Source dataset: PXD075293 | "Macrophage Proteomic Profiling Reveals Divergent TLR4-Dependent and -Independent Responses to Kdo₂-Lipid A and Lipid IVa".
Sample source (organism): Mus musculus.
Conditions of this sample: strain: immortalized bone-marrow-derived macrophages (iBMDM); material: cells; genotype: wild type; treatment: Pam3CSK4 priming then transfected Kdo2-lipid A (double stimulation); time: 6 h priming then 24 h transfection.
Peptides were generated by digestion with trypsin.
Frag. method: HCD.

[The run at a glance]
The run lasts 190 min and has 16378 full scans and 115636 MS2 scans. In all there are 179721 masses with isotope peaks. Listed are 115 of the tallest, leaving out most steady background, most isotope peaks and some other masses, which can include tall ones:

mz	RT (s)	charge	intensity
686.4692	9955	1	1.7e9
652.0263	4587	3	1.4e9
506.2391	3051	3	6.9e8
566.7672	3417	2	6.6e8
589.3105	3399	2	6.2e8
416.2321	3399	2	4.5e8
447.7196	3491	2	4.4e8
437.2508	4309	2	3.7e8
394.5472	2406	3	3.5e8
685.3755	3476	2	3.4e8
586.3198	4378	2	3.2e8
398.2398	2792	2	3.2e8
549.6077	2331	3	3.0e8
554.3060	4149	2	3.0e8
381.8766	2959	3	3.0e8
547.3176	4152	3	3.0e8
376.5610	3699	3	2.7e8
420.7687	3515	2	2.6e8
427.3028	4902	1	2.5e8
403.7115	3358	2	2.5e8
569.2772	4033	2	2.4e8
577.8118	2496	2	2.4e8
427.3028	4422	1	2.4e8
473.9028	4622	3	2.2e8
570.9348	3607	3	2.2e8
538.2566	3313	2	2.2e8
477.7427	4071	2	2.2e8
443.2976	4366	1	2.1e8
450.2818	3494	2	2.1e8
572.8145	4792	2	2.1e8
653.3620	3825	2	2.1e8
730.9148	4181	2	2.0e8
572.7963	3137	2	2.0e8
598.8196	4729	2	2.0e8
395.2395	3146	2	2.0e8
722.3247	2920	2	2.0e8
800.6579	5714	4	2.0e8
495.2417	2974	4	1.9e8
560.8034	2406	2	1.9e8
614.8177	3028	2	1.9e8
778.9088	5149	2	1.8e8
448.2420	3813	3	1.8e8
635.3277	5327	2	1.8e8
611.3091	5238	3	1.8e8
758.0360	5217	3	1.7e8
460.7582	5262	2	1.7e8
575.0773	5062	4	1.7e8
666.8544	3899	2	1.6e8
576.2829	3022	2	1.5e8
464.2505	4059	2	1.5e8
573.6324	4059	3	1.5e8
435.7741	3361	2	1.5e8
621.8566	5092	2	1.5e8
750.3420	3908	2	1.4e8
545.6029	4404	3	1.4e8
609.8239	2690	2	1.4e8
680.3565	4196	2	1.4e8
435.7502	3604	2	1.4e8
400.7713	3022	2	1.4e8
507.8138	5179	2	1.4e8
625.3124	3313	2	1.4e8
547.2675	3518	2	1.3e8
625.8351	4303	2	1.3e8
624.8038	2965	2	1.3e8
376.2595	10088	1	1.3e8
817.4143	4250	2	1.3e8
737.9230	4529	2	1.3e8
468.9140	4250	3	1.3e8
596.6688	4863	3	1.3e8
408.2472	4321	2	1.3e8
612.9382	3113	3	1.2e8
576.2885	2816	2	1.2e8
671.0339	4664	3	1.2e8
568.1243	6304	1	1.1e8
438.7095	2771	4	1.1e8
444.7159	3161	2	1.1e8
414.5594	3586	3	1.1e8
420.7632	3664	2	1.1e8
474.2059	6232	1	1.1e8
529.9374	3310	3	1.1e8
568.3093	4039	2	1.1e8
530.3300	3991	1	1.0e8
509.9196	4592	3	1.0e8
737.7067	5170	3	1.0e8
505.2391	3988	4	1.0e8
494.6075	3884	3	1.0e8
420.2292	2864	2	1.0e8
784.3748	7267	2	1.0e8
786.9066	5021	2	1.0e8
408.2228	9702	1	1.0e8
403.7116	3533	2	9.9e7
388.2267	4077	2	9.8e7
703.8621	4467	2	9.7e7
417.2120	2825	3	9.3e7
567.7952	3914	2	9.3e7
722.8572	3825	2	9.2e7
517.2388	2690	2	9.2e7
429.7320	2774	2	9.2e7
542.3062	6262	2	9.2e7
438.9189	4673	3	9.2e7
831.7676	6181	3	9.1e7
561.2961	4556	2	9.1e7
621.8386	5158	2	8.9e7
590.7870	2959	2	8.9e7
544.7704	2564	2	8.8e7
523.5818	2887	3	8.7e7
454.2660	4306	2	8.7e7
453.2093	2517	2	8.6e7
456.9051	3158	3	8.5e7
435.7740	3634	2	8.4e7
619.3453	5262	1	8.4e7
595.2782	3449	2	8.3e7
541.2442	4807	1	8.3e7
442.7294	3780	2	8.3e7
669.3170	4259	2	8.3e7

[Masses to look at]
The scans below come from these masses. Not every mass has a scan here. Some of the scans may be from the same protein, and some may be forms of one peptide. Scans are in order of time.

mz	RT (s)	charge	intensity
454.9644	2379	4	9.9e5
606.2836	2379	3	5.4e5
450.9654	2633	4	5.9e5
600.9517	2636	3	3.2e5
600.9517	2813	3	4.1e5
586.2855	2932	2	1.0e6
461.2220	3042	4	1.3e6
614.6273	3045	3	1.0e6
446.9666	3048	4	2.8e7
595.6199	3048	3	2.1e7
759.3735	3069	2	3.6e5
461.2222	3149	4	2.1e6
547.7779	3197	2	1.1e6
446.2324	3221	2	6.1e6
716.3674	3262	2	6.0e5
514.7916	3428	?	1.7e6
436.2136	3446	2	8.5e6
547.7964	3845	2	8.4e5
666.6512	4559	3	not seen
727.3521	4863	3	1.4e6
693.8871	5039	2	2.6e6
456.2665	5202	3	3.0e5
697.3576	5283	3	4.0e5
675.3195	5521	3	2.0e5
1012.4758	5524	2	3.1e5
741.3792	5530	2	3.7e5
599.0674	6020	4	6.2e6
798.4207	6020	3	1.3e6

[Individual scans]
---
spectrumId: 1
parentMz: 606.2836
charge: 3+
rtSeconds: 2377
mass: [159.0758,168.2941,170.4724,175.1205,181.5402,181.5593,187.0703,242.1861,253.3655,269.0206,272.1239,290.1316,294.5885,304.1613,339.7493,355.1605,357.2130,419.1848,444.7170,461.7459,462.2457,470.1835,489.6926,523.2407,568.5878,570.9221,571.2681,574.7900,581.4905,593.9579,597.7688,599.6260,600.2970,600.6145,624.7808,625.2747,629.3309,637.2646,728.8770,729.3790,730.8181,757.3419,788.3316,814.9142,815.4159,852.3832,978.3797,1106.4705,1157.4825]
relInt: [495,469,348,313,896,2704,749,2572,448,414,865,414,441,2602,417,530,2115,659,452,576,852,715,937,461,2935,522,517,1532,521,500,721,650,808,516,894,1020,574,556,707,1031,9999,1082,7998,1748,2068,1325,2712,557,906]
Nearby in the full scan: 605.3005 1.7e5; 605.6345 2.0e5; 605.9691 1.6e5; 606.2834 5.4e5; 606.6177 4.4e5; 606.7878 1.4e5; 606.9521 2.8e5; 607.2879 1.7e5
Peak annotations:
730.82  y12++
788.33  y13++
568.59  y14+++
978.38  y7
304.16  y2
242.19  b2
357.21  b3
852.38  y14++
757.34  b13++
489.69  y7++
624.78  y10++
187.07  int. DA
419.18  y3
1106.47  y8
637.26  y4
355.16  int. PDAA
600.61  precursor-NH3+++
159.08  int. DA-CO
175.12  y1
ID: IKDPDAAKPEDW[+31.9898]DER
Estimated confidence: 90%

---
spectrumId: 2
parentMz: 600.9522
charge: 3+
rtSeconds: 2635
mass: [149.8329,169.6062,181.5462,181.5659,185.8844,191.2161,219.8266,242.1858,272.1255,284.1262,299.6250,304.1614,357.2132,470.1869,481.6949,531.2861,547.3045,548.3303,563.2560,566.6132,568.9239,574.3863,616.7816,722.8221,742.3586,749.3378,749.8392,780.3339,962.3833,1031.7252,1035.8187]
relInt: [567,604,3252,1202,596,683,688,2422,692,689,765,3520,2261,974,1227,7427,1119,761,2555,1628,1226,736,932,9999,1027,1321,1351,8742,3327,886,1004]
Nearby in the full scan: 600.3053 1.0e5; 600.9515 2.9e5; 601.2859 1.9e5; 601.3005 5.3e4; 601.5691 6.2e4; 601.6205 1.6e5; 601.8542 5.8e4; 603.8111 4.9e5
Peak annotations:
722.82  y12++
780.33  y13++
304.16  y2
962.38  y7
563.26  y14+++
242.19  b2
357.21  b3
481.69  y7++
616.78  y10++
284.13  int. PDA
ID: IKDPDAAKPEDW[+15.9949]DER
Estimated confidence: 25%
Other contenders: IKDPDAAKP[+15.9949]EDWDER (15%)

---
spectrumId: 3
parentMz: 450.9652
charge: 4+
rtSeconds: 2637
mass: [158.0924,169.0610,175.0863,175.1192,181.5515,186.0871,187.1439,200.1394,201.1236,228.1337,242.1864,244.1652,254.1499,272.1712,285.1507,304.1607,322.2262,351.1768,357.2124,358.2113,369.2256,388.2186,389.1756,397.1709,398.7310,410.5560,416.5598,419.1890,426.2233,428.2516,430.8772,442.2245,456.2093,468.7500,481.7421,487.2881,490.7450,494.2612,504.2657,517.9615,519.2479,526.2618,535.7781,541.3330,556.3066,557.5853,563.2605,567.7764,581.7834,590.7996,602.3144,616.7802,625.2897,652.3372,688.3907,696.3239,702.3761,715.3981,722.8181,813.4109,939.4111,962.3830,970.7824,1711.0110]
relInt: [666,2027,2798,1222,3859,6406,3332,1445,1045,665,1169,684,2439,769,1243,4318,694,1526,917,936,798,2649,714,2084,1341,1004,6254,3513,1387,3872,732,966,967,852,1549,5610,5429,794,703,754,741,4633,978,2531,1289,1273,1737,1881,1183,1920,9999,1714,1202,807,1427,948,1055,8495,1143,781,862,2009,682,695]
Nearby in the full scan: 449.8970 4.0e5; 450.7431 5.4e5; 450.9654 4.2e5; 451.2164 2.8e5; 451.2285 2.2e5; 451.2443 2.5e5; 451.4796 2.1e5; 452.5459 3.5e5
Compared with scan 1, this peptide measures about 16.00 Da lighter. The peaks in common include that scan's b2, b3, y1, y2 and y3. Moved by the same mass, divided by the ion's charge: that scan's y7 to 962.38, y10++ to 616.78, y12++ to 722.82, y14+++ to 563.26.
Peak annotations:
304.16  y2
419.19  y3
962.38  y7
590.80  b11++
563.26  y14+++
616.78  y10++
285.15  b5++
175.12  y1
581.78  b11-H2O++
242.19  b2
722.82  y12++
357.21  b3
158.09  y1-NH3
ID: IKDPDAAKPEDW[+15.9949]DER
Estimated confidence: 70%
Other contenders: IKDPDAAKP[+15.9949]EDWDER (5%)

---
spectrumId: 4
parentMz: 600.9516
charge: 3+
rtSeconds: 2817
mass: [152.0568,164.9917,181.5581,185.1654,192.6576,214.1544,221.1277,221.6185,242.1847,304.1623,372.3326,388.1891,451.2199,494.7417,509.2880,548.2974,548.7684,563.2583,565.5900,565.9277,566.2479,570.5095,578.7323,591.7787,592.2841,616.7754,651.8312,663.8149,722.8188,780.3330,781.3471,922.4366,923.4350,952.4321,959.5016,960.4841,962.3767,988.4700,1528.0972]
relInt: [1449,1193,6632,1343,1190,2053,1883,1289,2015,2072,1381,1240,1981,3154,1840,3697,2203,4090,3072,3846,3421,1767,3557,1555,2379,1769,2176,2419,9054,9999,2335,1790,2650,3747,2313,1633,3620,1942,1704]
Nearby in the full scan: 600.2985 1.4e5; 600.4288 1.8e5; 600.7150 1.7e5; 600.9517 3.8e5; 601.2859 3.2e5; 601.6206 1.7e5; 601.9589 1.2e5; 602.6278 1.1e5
Peak annotations:
780.33  y13++
722.82  y12++
563.26  y14+++
962.38  y7
304.16  y2
242.18  b2
616.78  y10++
ID: IKDPDAAKPEDW[+15.9949]DER
Estimated confidence: 25%
Other contenders: IKDPDAAKP[+15.9949]EDWDER (15%)

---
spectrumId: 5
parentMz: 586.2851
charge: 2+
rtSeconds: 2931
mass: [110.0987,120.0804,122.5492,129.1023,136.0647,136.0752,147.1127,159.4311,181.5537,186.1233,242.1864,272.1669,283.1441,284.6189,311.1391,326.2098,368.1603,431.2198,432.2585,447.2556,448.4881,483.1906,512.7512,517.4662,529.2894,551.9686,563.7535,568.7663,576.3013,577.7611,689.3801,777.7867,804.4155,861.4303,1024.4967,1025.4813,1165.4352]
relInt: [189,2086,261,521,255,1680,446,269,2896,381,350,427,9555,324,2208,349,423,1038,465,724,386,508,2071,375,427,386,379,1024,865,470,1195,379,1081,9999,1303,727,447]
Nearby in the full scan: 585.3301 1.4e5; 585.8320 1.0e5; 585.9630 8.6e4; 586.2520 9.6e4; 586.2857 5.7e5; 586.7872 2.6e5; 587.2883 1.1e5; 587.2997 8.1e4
Peak annotations:
861.43  y7
283.14  a2
311.14  b2
120.08  imm. F
512.75  y8++
136.08  imm. Y
1024.50  y8
689.38  y5
804.42  y6
431.22  y7++
576.30  y4
447.26  y3
129.10  y1-H2O
483.19  b4
147.11  y1
368.16  b3
ID: FYGDLEK[+57.0215]DK
Estimated confidence: 50%
Other contenders: FYGDLEKD[+57.0215]K (25%)

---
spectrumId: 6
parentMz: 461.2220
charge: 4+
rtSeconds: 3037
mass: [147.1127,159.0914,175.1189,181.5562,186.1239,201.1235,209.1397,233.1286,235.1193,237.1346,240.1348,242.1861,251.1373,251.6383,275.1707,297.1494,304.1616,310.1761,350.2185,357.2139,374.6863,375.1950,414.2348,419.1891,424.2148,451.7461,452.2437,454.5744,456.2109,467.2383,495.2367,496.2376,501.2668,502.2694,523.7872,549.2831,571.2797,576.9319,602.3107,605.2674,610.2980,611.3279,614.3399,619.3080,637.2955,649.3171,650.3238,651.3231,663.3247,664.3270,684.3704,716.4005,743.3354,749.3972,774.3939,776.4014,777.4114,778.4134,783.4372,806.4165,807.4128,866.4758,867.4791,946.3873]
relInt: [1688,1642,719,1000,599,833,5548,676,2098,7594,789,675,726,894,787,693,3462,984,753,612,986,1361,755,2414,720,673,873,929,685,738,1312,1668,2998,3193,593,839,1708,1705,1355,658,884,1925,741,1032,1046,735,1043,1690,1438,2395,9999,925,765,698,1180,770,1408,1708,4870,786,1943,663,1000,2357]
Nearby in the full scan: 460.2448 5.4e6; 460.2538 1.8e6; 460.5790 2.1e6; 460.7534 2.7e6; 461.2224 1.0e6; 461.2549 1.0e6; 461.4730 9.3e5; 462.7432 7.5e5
Relative to scan 1, the neutral mass is about 25.03 Da heavier. The peaks in common include that scan's b2, b3, y1, y2 and y3. Shifted by that mass, divided by the ion's charge: that scan's y10++ to 637.30, y12++ to 743.34, y14+++ to 576.93.
Peak annotations:
304.16  y2
419.19  y3
946.39  y7
576.93  y14+++
159.09  imm. W
637.30  y10++
619.31  b11++
610.30  b11-H2O++
743.34  y12++
175.12  y1
242.19  b2
605.27  y4
357.21  b3
ID: IKDPDAAK[+57.0215]PEDWDER
Estimated confidence: 65%

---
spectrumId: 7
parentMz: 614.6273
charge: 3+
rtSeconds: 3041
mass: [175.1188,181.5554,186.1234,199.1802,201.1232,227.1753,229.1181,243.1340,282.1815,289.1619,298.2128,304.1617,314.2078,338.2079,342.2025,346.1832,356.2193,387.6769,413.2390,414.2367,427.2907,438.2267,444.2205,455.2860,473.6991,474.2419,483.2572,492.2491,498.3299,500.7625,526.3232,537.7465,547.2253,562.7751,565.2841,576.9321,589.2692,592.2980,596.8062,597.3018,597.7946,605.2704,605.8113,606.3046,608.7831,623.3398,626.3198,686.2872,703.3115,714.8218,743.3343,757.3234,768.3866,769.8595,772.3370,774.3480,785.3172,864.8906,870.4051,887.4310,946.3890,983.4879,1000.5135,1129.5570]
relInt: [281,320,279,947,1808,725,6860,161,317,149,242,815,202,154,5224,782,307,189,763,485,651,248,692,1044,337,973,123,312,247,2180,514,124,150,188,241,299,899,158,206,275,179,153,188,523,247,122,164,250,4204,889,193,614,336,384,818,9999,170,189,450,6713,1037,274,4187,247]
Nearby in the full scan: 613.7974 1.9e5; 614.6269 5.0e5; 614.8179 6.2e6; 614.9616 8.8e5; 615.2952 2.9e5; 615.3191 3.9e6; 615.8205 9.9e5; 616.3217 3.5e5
Peak annotations:
946.39  y7
714.82  y12++
772.34  y13++
304.16  y2
414.24  b3
769.86  b13++
473.70  y7++
768.39  b7
282.18  b2-NH3
576.93  y14+++
175.12  y1
608.78  y10++
864.89  y14++
626.32  b5
605.27  y4
537.75  y8++
ID: IK[+57.0215]DPDAAKPEDWDER
Estimated confidence: 35%

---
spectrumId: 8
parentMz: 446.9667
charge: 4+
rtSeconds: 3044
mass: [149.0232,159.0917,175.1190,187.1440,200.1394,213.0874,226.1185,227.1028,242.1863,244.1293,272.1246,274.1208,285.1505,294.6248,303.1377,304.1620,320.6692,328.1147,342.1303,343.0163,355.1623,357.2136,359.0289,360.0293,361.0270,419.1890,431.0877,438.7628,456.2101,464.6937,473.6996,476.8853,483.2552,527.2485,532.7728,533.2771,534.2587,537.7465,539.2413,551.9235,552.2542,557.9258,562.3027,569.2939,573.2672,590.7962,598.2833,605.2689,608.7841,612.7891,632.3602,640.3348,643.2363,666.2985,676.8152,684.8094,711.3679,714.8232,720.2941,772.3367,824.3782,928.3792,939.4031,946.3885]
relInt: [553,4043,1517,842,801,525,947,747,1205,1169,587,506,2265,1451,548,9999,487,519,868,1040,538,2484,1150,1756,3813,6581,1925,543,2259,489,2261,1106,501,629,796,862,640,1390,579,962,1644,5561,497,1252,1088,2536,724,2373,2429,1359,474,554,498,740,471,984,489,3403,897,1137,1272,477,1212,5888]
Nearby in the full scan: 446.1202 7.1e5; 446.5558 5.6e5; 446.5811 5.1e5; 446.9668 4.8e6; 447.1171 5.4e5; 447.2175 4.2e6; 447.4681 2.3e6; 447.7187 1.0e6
Compared with scan 1, the neutral mass is about 31.99 Da lighter. Recurring here: that scan's b2, b3, y1, y2 and y3. Moved by the same mass, divided by the ion's charge: that scan's y4 to 605.27, y7 to 946.39, y7++ to 473.70, y10++ to 608.78, y12++ to 714.82.
Peak annotations:
304.16  y2
419.19  y3
946.39  y7
557.93  y14+++
159.09  imm. W
714.82  y12++
590.80  b11++
357.21  b3
608.78  y10++
605.27  y4
285.15  b5++
473.70  y7++
456.21  int. KDPD
175.12  y1
294.62  y4-NH3++
537.75  y8++
569.29  b5
242.19  b2
244.13  int. KD
772.34  y13++
476.89  y12+++
573.27  y9++
720.29  y5
342.13  int. PED
200.14  int. AK
227.10  int. PE
666.30  y11++
640.33  b6
303.14  y4++
355.16  int. PDAA
213.09  int. DP
328.11  int. DPD
483.26  int. PDAAK
643.24  int. PEDWD
464.69  y7-H2O++
711.37  b7
320.67  b6++
928.38  y7-H2O
ID: IKDPDAAKPEDWDER
Estimated confidence: 99%

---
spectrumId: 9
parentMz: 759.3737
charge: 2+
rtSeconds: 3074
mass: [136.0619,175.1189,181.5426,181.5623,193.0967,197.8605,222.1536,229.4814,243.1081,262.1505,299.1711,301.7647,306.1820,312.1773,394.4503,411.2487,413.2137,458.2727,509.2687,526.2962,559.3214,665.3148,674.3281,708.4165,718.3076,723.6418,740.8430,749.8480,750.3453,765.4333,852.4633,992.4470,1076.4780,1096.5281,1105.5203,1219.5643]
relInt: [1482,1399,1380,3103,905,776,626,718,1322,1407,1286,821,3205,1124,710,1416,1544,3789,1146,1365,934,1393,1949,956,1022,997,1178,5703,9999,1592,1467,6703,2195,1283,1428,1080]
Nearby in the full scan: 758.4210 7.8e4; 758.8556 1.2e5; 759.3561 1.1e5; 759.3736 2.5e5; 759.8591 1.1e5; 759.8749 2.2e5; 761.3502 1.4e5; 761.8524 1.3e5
Peak annotations:
992.45  y9
458.27  y4
674.33  y12++
413.21  b4
1105.52  y10
262.15  y2
175.12  y1
665.31  y12-H2O++
526.30  b5
299.17  b3
509.27  b5-NH3
1219.56  y11
559.32  y5
ID: AVQNIGNM[+15.9949]DTPVSR
Estimated confidence: 99%

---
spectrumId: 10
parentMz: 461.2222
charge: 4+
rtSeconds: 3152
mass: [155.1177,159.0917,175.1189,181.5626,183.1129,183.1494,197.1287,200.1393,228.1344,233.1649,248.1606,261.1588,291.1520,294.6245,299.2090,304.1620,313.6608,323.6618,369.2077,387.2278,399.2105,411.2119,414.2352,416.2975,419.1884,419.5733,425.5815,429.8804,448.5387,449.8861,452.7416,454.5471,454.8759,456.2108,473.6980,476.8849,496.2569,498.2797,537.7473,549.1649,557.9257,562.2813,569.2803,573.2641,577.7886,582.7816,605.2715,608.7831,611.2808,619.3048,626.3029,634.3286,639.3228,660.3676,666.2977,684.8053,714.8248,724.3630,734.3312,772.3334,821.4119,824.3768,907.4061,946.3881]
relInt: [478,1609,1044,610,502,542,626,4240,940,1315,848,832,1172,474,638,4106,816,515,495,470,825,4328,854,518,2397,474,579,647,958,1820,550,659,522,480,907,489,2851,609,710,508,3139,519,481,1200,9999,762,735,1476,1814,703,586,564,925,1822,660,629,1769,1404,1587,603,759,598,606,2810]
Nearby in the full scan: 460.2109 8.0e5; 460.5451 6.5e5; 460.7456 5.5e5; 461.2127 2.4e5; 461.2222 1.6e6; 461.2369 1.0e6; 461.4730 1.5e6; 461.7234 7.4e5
Relative to scan 8, the neutral mass is about 57.02 Da heavier. Shared peaks include scan 8's y7++, y8++, y9++, y10++, y11++, y12++, y12+++ and y13++. Moved by the same mass, divided by the ion's charge: that scan's b2 to 299.21, b3 to 414.24, b5++ to 313.66, b11++ to 619.30.
Peak annotations:
304.16  y2
946.39  y7
419.19  y3
714.82  y12++
159.09  imm. W
608.78  y10++
573.26  y9++
175.12  y1
473.70  y7++
414.24  b3
313.66  b5++
605.27  y4
537.75  y8++
619.30  b11++
666.30  y11++
299.21  b2
772.33  y13++
476.88  y12+++
294.62  y4-NH3++
ID: IK[+57.0215]DPDAAKPEDWDER
Estimated confidence: 55%
Other contenders: [+57.0215]-IKDPDAAKPEDWDER (25%)

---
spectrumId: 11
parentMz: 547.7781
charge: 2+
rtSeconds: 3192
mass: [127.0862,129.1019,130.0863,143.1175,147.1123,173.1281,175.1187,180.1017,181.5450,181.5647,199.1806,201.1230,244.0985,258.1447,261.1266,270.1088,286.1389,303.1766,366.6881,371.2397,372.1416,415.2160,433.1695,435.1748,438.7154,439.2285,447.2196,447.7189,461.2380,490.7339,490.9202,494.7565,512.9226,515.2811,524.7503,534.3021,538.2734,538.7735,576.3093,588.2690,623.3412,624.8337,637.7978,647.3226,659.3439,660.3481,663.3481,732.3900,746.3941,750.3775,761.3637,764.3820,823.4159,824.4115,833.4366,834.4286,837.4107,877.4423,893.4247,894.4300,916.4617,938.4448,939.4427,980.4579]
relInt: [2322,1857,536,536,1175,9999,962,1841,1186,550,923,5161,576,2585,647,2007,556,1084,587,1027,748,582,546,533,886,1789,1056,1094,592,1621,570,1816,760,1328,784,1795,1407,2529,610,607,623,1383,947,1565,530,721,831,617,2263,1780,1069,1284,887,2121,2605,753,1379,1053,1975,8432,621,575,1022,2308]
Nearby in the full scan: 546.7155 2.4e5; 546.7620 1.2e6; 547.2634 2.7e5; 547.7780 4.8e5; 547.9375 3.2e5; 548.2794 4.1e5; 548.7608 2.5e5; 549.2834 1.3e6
Peak annotations:
173.13  a2
894.43  y8
201.12  b2
258.14  b3
538.77  precursor-H2O++
534.30  y4
750.38  y6
837.41  y7
447.72  y8++
371.24  y3
175.12  y1
438.72  y8-H2O++
663.35  y5
366.69  y6-H2O++
ID: SLGSSEYPVR
Estimated confidence: 99%

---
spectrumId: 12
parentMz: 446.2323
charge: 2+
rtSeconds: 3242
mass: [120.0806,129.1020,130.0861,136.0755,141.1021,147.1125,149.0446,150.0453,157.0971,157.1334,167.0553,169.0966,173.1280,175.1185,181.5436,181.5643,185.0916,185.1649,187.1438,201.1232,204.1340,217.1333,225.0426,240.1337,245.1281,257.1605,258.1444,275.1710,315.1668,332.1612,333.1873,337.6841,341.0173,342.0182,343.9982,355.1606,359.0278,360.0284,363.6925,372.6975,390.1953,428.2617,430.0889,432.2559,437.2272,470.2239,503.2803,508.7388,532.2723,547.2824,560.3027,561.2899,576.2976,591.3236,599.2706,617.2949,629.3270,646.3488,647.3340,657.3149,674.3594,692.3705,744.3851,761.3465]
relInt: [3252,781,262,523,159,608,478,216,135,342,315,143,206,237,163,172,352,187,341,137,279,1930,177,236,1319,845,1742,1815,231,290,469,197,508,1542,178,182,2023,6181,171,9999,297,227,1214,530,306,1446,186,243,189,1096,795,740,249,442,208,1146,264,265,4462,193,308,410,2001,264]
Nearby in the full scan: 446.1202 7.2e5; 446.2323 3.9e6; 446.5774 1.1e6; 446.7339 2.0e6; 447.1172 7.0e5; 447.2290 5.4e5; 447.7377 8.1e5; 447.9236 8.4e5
Peak annotations:
372.70  y7++
647.33  y6
120.08  imm. F
744.39  y7
217.13  a2
275.17  y2
258.14  y2-NH3
470.22  int. PSGLD
245.13  b2
617.29  b6
257.16  y2-H2O
560.30  y5
129.10  y1-H2O
147.11  y1
185.09  int. PS
437.23  precursor-H2O++
390.20  y3
332.16  b3
629.33  y6-H2O
130.09  y1-NH3
315.17  y6-H2O++
503.28  y4
363.69  y7-H2O++
157.10  int. PS-CO
ID: FPSGLDQK
Estimated confidence: 99%

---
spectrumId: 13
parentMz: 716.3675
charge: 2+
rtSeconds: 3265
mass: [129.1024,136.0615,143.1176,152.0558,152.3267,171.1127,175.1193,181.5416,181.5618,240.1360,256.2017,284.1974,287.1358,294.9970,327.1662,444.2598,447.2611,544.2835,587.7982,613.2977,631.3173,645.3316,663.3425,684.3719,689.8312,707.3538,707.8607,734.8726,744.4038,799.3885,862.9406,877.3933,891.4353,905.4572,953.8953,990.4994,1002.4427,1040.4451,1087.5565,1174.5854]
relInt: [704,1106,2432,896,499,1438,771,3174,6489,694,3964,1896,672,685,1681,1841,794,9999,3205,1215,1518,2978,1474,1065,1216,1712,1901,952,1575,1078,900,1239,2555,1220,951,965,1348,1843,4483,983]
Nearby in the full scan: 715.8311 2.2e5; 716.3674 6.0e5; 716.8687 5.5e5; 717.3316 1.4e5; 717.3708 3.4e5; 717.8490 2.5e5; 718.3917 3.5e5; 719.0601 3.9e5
Peak annotations:
544.28  y10++
1087.56  y10
587.80  y11++
645.33  y6
891.44  y8
143.12  a2
707.86  precursor-NH3++
444.26  y4
707.35  precursor-H2O++
327.17  b4-H2O
744.40  y7
631.32  y12++
171.11  b2
684.37  precursor-CH4SO++
1174.59  y11
990.50  y9
175.12  y1
240.14  b3-H2O
ID: VASSPVM[+15.9949]VSNPATR
Estimated confidence: 99%

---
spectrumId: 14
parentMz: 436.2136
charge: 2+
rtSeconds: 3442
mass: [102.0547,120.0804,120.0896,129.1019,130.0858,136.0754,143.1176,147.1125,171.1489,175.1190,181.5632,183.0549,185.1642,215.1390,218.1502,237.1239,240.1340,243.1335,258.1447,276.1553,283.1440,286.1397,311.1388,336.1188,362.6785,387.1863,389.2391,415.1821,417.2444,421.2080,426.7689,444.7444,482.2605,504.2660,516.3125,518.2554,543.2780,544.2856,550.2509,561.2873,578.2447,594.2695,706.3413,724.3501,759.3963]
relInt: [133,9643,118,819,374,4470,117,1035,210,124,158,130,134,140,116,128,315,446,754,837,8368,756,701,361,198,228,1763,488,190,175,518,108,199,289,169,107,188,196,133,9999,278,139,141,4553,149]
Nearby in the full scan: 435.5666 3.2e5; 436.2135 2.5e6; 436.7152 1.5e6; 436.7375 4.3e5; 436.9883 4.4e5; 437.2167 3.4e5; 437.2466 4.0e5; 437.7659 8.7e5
Peak annotations:
561.29  y5
120.08  imm. F
283.14  a2
724.35  y6
136.08  imm. Y
389.24  y3
147.11  y1
276.16  y2
129.10  y1-H2O
286.14  int. GDL
258.14  y2-H2O
311.14  b2
415.18  int. GDLE
243.13  int. LE
130.09  y1-NH3
336.12  int. YGD
504.27  y4
362.68  y6++
543.28  y5-H2O
706.34  y6-H2O
215.14  int. LE-CO
102.05  imm. E
ID: FYGDLEK
Estimated confidence: 99%

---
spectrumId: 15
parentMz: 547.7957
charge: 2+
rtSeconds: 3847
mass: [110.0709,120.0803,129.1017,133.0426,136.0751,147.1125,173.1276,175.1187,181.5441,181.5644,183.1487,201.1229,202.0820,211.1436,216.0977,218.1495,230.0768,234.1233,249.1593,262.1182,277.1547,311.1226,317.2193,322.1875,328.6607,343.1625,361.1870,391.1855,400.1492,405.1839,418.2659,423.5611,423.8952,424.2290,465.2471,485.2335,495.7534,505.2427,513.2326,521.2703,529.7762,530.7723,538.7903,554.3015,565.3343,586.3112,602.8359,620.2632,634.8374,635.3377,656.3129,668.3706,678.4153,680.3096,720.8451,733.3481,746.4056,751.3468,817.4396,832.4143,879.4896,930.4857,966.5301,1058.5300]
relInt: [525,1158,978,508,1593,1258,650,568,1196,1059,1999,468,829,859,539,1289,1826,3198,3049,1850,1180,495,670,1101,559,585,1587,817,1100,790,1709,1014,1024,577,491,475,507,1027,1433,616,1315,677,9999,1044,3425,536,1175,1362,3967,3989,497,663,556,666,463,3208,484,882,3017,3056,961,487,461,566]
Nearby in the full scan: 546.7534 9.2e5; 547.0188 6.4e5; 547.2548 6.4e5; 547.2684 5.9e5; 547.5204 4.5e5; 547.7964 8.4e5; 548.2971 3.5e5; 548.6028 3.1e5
Peak annotations:
538.79  precursor-H2O++
565.33  y5
418.27  y4
513.23  b5-NH3
218.15  y2
147.11  y1
120.08  imm. F
400.15  b4-NH3
129.10  y1-H2O
879.49  y8
317.22  y3
678.42  y6
216.10  b2
201.12  y2-NH3
966.53  y9
ID: QSSNIFTVAK
Estimated confidence: 99%

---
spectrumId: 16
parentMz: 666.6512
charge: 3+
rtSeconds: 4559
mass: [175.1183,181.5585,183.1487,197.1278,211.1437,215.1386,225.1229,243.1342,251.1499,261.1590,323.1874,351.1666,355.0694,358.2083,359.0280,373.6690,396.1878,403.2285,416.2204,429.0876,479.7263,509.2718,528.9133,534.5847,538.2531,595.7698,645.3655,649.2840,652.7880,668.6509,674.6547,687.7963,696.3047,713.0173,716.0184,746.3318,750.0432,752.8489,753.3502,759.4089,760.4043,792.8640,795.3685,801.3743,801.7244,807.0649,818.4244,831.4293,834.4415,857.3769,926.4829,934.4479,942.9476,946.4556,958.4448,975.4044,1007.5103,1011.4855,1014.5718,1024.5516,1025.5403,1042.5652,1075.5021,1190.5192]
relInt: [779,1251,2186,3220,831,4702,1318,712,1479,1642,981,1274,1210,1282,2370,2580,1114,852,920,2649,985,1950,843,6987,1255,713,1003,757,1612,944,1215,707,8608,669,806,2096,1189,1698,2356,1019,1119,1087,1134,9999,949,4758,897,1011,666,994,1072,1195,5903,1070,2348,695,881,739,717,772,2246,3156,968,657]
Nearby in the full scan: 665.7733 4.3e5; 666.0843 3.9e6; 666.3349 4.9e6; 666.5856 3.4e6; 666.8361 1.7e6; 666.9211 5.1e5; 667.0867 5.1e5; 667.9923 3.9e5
Peak annotations:
795.37  y7
1007.51  y9
175.12  y1
ID: SFGSSHIM[+15.9949]QVIYADDVGR
Estimated confidence: 60%
Further peaks fit a co-eluting peptide: EIGNLLHPSVPISNDEDADNKVER, charge 4, m/z 666.08; its peaks: b2 243.13, y3 403.23, y5 645.37, y7 831.43, y8 946.46, y9 1075.50

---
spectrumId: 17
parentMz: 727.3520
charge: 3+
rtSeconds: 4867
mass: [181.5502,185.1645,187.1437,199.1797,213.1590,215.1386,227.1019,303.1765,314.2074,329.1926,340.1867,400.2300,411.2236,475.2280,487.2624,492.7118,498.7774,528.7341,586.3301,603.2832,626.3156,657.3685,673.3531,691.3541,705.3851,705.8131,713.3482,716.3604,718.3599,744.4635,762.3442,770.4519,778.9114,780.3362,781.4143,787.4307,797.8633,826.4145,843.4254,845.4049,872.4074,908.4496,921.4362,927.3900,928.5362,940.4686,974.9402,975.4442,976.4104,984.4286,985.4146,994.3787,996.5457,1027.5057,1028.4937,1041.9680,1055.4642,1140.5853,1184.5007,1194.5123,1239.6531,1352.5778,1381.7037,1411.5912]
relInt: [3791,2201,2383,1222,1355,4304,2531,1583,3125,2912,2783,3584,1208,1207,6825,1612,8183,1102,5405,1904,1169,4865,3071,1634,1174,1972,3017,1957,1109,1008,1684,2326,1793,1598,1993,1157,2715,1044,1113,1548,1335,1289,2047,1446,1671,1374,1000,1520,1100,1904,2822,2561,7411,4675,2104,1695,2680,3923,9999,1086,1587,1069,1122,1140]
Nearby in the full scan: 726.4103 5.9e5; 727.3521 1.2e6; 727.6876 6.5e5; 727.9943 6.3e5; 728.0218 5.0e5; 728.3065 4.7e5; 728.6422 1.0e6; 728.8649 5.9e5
Peak annotations:
1184.50  b10
498.78  y10++
996.55  y10
487.26  y5
586.33  y6
657.37  y7
400.23  y4
329.19  y3
340.19  int. PEL
797.86  b14++
1055.46  b9
227.10  int. EP
770.45  y8
984.43  b8
762.34  b13++
492.71  b8++
780.34  b6
411.22  int. PELA
ID: RAFM[+15.9949]EEFGAEPELAVSAPGR
Estimated confidence: 99%

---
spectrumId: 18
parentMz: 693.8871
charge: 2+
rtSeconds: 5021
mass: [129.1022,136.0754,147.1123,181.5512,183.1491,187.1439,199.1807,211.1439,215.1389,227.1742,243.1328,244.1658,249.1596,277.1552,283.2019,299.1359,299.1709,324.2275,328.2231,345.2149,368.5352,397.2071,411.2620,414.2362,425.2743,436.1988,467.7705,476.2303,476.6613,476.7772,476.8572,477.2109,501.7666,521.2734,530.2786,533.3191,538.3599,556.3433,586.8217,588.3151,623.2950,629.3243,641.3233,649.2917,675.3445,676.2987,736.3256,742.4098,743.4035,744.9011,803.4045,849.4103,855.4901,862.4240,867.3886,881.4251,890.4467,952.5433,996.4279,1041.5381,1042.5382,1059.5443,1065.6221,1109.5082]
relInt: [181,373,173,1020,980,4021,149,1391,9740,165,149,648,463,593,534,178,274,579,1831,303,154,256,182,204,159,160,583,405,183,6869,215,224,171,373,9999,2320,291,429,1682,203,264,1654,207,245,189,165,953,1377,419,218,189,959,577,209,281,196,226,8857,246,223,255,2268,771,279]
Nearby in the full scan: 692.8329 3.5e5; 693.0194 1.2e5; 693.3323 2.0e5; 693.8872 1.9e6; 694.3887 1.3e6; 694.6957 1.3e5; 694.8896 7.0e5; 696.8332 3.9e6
Peak annotations: no assignments
ID: not identified

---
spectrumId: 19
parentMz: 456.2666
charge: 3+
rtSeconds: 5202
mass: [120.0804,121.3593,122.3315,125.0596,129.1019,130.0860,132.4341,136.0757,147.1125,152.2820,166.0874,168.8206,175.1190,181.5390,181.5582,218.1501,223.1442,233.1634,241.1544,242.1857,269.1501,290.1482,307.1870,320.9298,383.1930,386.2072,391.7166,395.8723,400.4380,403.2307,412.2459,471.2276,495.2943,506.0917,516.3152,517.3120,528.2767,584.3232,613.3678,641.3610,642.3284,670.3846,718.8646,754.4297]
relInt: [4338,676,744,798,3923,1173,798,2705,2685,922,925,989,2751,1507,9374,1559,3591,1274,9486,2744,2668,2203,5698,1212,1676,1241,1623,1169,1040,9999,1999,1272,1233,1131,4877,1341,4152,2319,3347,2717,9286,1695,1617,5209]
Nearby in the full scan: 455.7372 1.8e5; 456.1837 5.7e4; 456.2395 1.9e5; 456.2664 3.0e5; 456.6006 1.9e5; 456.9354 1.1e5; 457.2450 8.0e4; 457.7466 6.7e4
Peak annotations:
403.23  y3
307.19  y5++
754.43  b7
516.32  y4
613.37  y5
175.12  y1
136.08  imm. Y
584.32  b5
290.15  y2
670.38  y6
471.23  b4
386.21  y3-NH3
ID: YLHGILGPIIDR
Estimated confidence: 99%

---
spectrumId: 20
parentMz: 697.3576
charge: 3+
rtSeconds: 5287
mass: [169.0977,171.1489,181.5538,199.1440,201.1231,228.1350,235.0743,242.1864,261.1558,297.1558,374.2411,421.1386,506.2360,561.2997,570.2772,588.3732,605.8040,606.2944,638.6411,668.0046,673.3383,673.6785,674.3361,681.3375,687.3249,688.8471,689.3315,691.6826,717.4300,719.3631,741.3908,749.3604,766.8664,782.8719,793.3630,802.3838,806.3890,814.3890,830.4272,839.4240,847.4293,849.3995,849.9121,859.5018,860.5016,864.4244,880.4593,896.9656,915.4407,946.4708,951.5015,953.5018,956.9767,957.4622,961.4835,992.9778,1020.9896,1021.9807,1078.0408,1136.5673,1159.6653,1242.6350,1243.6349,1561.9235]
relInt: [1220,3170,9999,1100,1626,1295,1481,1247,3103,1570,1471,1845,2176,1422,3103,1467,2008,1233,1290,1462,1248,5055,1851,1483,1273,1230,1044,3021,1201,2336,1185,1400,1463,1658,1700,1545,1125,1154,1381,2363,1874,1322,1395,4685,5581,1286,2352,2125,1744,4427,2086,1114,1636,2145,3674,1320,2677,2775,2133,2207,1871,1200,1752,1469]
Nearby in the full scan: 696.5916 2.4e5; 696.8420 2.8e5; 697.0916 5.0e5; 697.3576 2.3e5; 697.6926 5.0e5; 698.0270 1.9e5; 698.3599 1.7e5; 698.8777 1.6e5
Peak annotations:
673.68  y17+++
961.48  y16++
261.16  y2
570.28  b10++
691.68  precursor-NH3+++
896.97  y15++
951.50  y8
605.80  b11++
847.43  y14++
1243.63  y10 isotope
915.44  b16++
793.36  b14-H2O++
802.38  b14++
374.24  y3
588.37  y5
749.36  b7
849.91  b15-H2O++
830.43  b8-H2O
687.32  b12++
169.10  b2
1242.64  y10
ID: APEVSQHVYQAYETILKN
Estimated confidence: 99%

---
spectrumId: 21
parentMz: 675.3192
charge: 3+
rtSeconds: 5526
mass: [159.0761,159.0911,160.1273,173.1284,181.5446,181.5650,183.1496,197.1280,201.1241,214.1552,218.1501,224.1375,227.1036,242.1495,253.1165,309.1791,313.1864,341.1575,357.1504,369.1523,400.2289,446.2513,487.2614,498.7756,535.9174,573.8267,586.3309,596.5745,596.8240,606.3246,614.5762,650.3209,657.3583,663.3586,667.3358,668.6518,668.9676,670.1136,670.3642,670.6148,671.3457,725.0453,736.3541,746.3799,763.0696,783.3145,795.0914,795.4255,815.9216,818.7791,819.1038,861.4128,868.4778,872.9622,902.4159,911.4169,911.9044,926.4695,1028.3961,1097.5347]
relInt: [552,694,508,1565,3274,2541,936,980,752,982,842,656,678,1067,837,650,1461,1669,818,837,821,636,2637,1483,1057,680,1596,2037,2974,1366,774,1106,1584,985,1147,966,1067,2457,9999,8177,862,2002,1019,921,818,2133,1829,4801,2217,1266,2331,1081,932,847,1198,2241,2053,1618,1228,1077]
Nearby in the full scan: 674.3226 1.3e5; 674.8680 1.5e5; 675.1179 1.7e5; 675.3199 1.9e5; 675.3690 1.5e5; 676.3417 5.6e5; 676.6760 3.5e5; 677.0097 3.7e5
Relative to scan 17, the neutral mass is about 156.10 Da lighter. Shared peaks include that scan's y4, y5, y6, y7 and y10++. Moved by the same mass: scan 17's b10 to 1028.40 (b9 here).
Peak annotations:
487.26  y5
586.33  y6
657.36  y7
498.78  y10++
1028.40  b9
400.23  y4
ID: AFM[+15.9949]EEFGAEPELAVSAPGR
Estimated confidence: 90%

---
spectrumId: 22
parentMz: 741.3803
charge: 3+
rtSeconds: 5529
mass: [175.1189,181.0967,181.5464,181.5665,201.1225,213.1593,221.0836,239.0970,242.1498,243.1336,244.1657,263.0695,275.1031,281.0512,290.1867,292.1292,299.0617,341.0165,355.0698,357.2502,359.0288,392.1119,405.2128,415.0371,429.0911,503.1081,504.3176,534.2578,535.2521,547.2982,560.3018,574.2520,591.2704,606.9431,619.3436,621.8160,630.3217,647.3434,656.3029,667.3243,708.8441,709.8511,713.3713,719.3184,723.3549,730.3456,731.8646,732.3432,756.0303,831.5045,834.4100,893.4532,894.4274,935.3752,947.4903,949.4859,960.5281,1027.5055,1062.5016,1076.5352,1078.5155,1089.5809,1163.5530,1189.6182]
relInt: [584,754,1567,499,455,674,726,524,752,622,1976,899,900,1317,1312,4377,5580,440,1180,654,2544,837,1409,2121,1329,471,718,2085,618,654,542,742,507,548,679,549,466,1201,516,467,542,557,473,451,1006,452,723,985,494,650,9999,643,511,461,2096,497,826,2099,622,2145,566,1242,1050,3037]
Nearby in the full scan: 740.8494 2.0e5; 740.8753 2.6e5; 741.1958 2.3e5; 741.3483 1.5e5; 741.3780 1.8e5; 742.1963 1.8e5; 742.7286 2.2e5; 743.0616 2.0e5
Peak annotations: no assignments
ID: no reliable match

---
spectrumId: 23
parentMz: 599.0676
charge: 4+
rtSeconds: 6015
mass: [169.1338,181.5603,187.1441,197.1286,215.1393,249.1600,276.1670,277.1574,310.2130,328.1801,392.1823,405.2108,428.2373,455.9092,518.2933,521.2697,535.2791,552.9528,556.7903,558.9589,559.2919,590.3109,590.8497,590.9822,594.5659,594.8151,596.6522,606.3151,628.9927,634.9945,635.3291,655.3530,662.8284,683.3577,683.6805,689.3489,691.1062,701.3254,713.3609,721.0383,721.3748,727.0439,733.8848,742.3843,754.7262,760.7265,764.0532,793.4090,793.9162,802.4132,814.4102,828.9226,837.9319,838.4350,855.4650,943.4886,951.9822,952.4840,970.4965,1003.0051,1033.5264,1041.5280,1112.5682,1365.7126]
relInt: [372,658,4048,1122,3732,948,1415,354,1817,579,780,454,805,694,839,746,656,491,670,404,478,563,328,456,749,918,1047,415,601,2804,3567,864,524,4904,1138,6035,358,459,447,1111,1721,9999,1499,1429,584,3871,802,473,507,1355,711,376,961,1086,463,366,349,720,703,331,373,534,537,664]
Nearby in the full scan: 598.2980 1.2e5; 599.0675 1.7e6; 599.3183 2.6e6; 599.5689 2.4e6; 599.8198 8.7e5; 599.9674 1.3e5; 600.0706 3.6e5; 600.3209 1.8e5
Peak annotations:
727.04  y20+++
689.35  y19+++
683.36  y13++
187.14  a2
760.73  y21+++
215.14  b2
635.33  y18+++ isotope
634.99  y18+++
310.21  b3-H2O
733.88  y14++
742.38  y6
276.17  y2
802.41  y15++
197.13  b2-H2O
838.44  y7-NH3
596.65  y17+++
837.93  y16++
249.16  int. LY-CO
594.82  precursor-NH3++++
655.35  y5
518.29  y4
428.24  y7++
392.18  int. LYD
594.57  precursor-H2O++++
521.27  y9++
952.48  y8-H2O
970.50  y8
455.91  y13+++
556.79  y10++
1365.71  y13
535.28  y15+++
328.18  y5++
1112.57  y10
1041.53  y9
793.92  y15-H2O++ isotope
559.29  y16+++ isotope
793.41  y15-H2O++
855.47  y7
405.21  y3
606.32  b5
558.96  y16+++
828.92  y16-H2O++
1033.53  y19++
277.16  int. LY
951.98  y18++
ID: LTLYDIAHTPGVAADLSHIETR
Estimated confidence: 99%

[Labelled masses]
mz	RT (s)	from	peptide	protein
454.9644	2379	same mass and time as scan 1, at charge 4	IKDPDAAKPEDW[+31.9898]DER	Calr
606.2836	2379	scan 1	IKDPDAAKPEDW[+31.9898]DER	Calr
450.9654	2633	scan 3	IKDPDAAKPEDW[+15.9949]DER (uncertain)	Calr, if the peptide is right
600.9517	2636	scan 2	IKDPDAAKPEDW[+15.9949]DER (only a guess)	Calr, if the peptide is right
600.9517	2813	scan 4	IKDPDAAKPEDW[+15.9949]DER (only a guess)	Calr, if the peptide is right
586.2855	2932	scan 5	FYGDLEK[+57.0215]DK (only a guess)	Calr, if the peptide is right
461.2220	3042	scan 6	IKDPDAAK[+57.0215]PEDWDER (uncertain)	Calr, if the peptide is right
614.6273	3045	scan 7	IK[+57.0215]DPDAAKPEDWDER (only a guess)	Calr, if the peptide is right
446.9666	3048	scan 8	IKDPDAAKPEDWDER	Calr
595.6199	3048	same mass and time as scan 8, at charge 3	IKDPDAAKPEDWDER	Calr
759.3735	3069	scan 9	AVQNIGNM[+15.9949]DTPVSR	Rasa4
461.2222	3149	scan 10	IK[+57.0215]DPDAAKPEDWDER (site uncertain)	Calr
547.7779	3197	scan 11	SLGSSEYPVR	Galk1
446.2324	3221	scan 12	FPSGLDQK	Calr
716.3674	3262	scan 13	VASSPVM[+15.9949]VSNPATR	Hcfc1
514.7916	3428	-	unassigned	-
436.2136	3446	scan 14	FYGDLEK	Calr
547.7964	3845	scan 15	QSSNIFTVAK	Ap1b1
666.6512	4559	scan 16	SFGSSHIM[+15.9949]QVIYADDVGR (uncertain)	Rasa4, if the peptide is right
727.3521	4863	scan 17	RAFM[+15.9949]EEFGAEPELAVSAPGR	Galk1
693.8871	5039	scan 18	unassigned	-
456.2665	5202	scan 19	YLHGILGPIIDR	Rasa4
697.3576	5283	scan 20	APEVSQHVYQAYETILKN	Ap1b1
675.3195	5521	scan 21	AFM[+15.9949]EEFGAEPELAVSAPGR	Galk1
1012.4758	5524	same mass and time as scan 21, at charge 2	AFM[+15.9949]EEFGAEPELAVSAPGR	Galk1
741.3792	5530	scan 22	unassigned	-
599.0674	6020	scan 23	LTLYDIAHTPGVAADLSHIETR	Mdh2
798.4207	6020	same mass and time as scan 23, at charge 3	LTLYDIAHTPGVAADLSHIETR	Mdh2

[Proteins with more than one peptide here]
- Scans 1, 8, 10, 12 and 14: 3 peptides of Calreticulin (Calr, P14211). These scans cover residues 56-62, 113-120 and 208-222 of its 416 residues. Scans 2, 3, 4, 5, 6 and 7 may belong here too.
- Scans 9 and 19: 2 peptides of Ras GTPase-activating protein 4 (Rasa4, Q6PFQ7). These scans cover residues 362-373 and 505-518 of its 802 residues. Scan 16 may belong here too.
- Scans 11, 17 and 21: 3 peptides of Galactokinase (Galk1, Q9R0N0). These scans cover residues 18-37 and 230-239 of its 392 residues.
- Scans 15 and 20: 2 peptides of AP-1 complex subunit beta-1 (Ap1b1, O35643). These scans cover residues 875-884 and 926-943 of its 943 residues.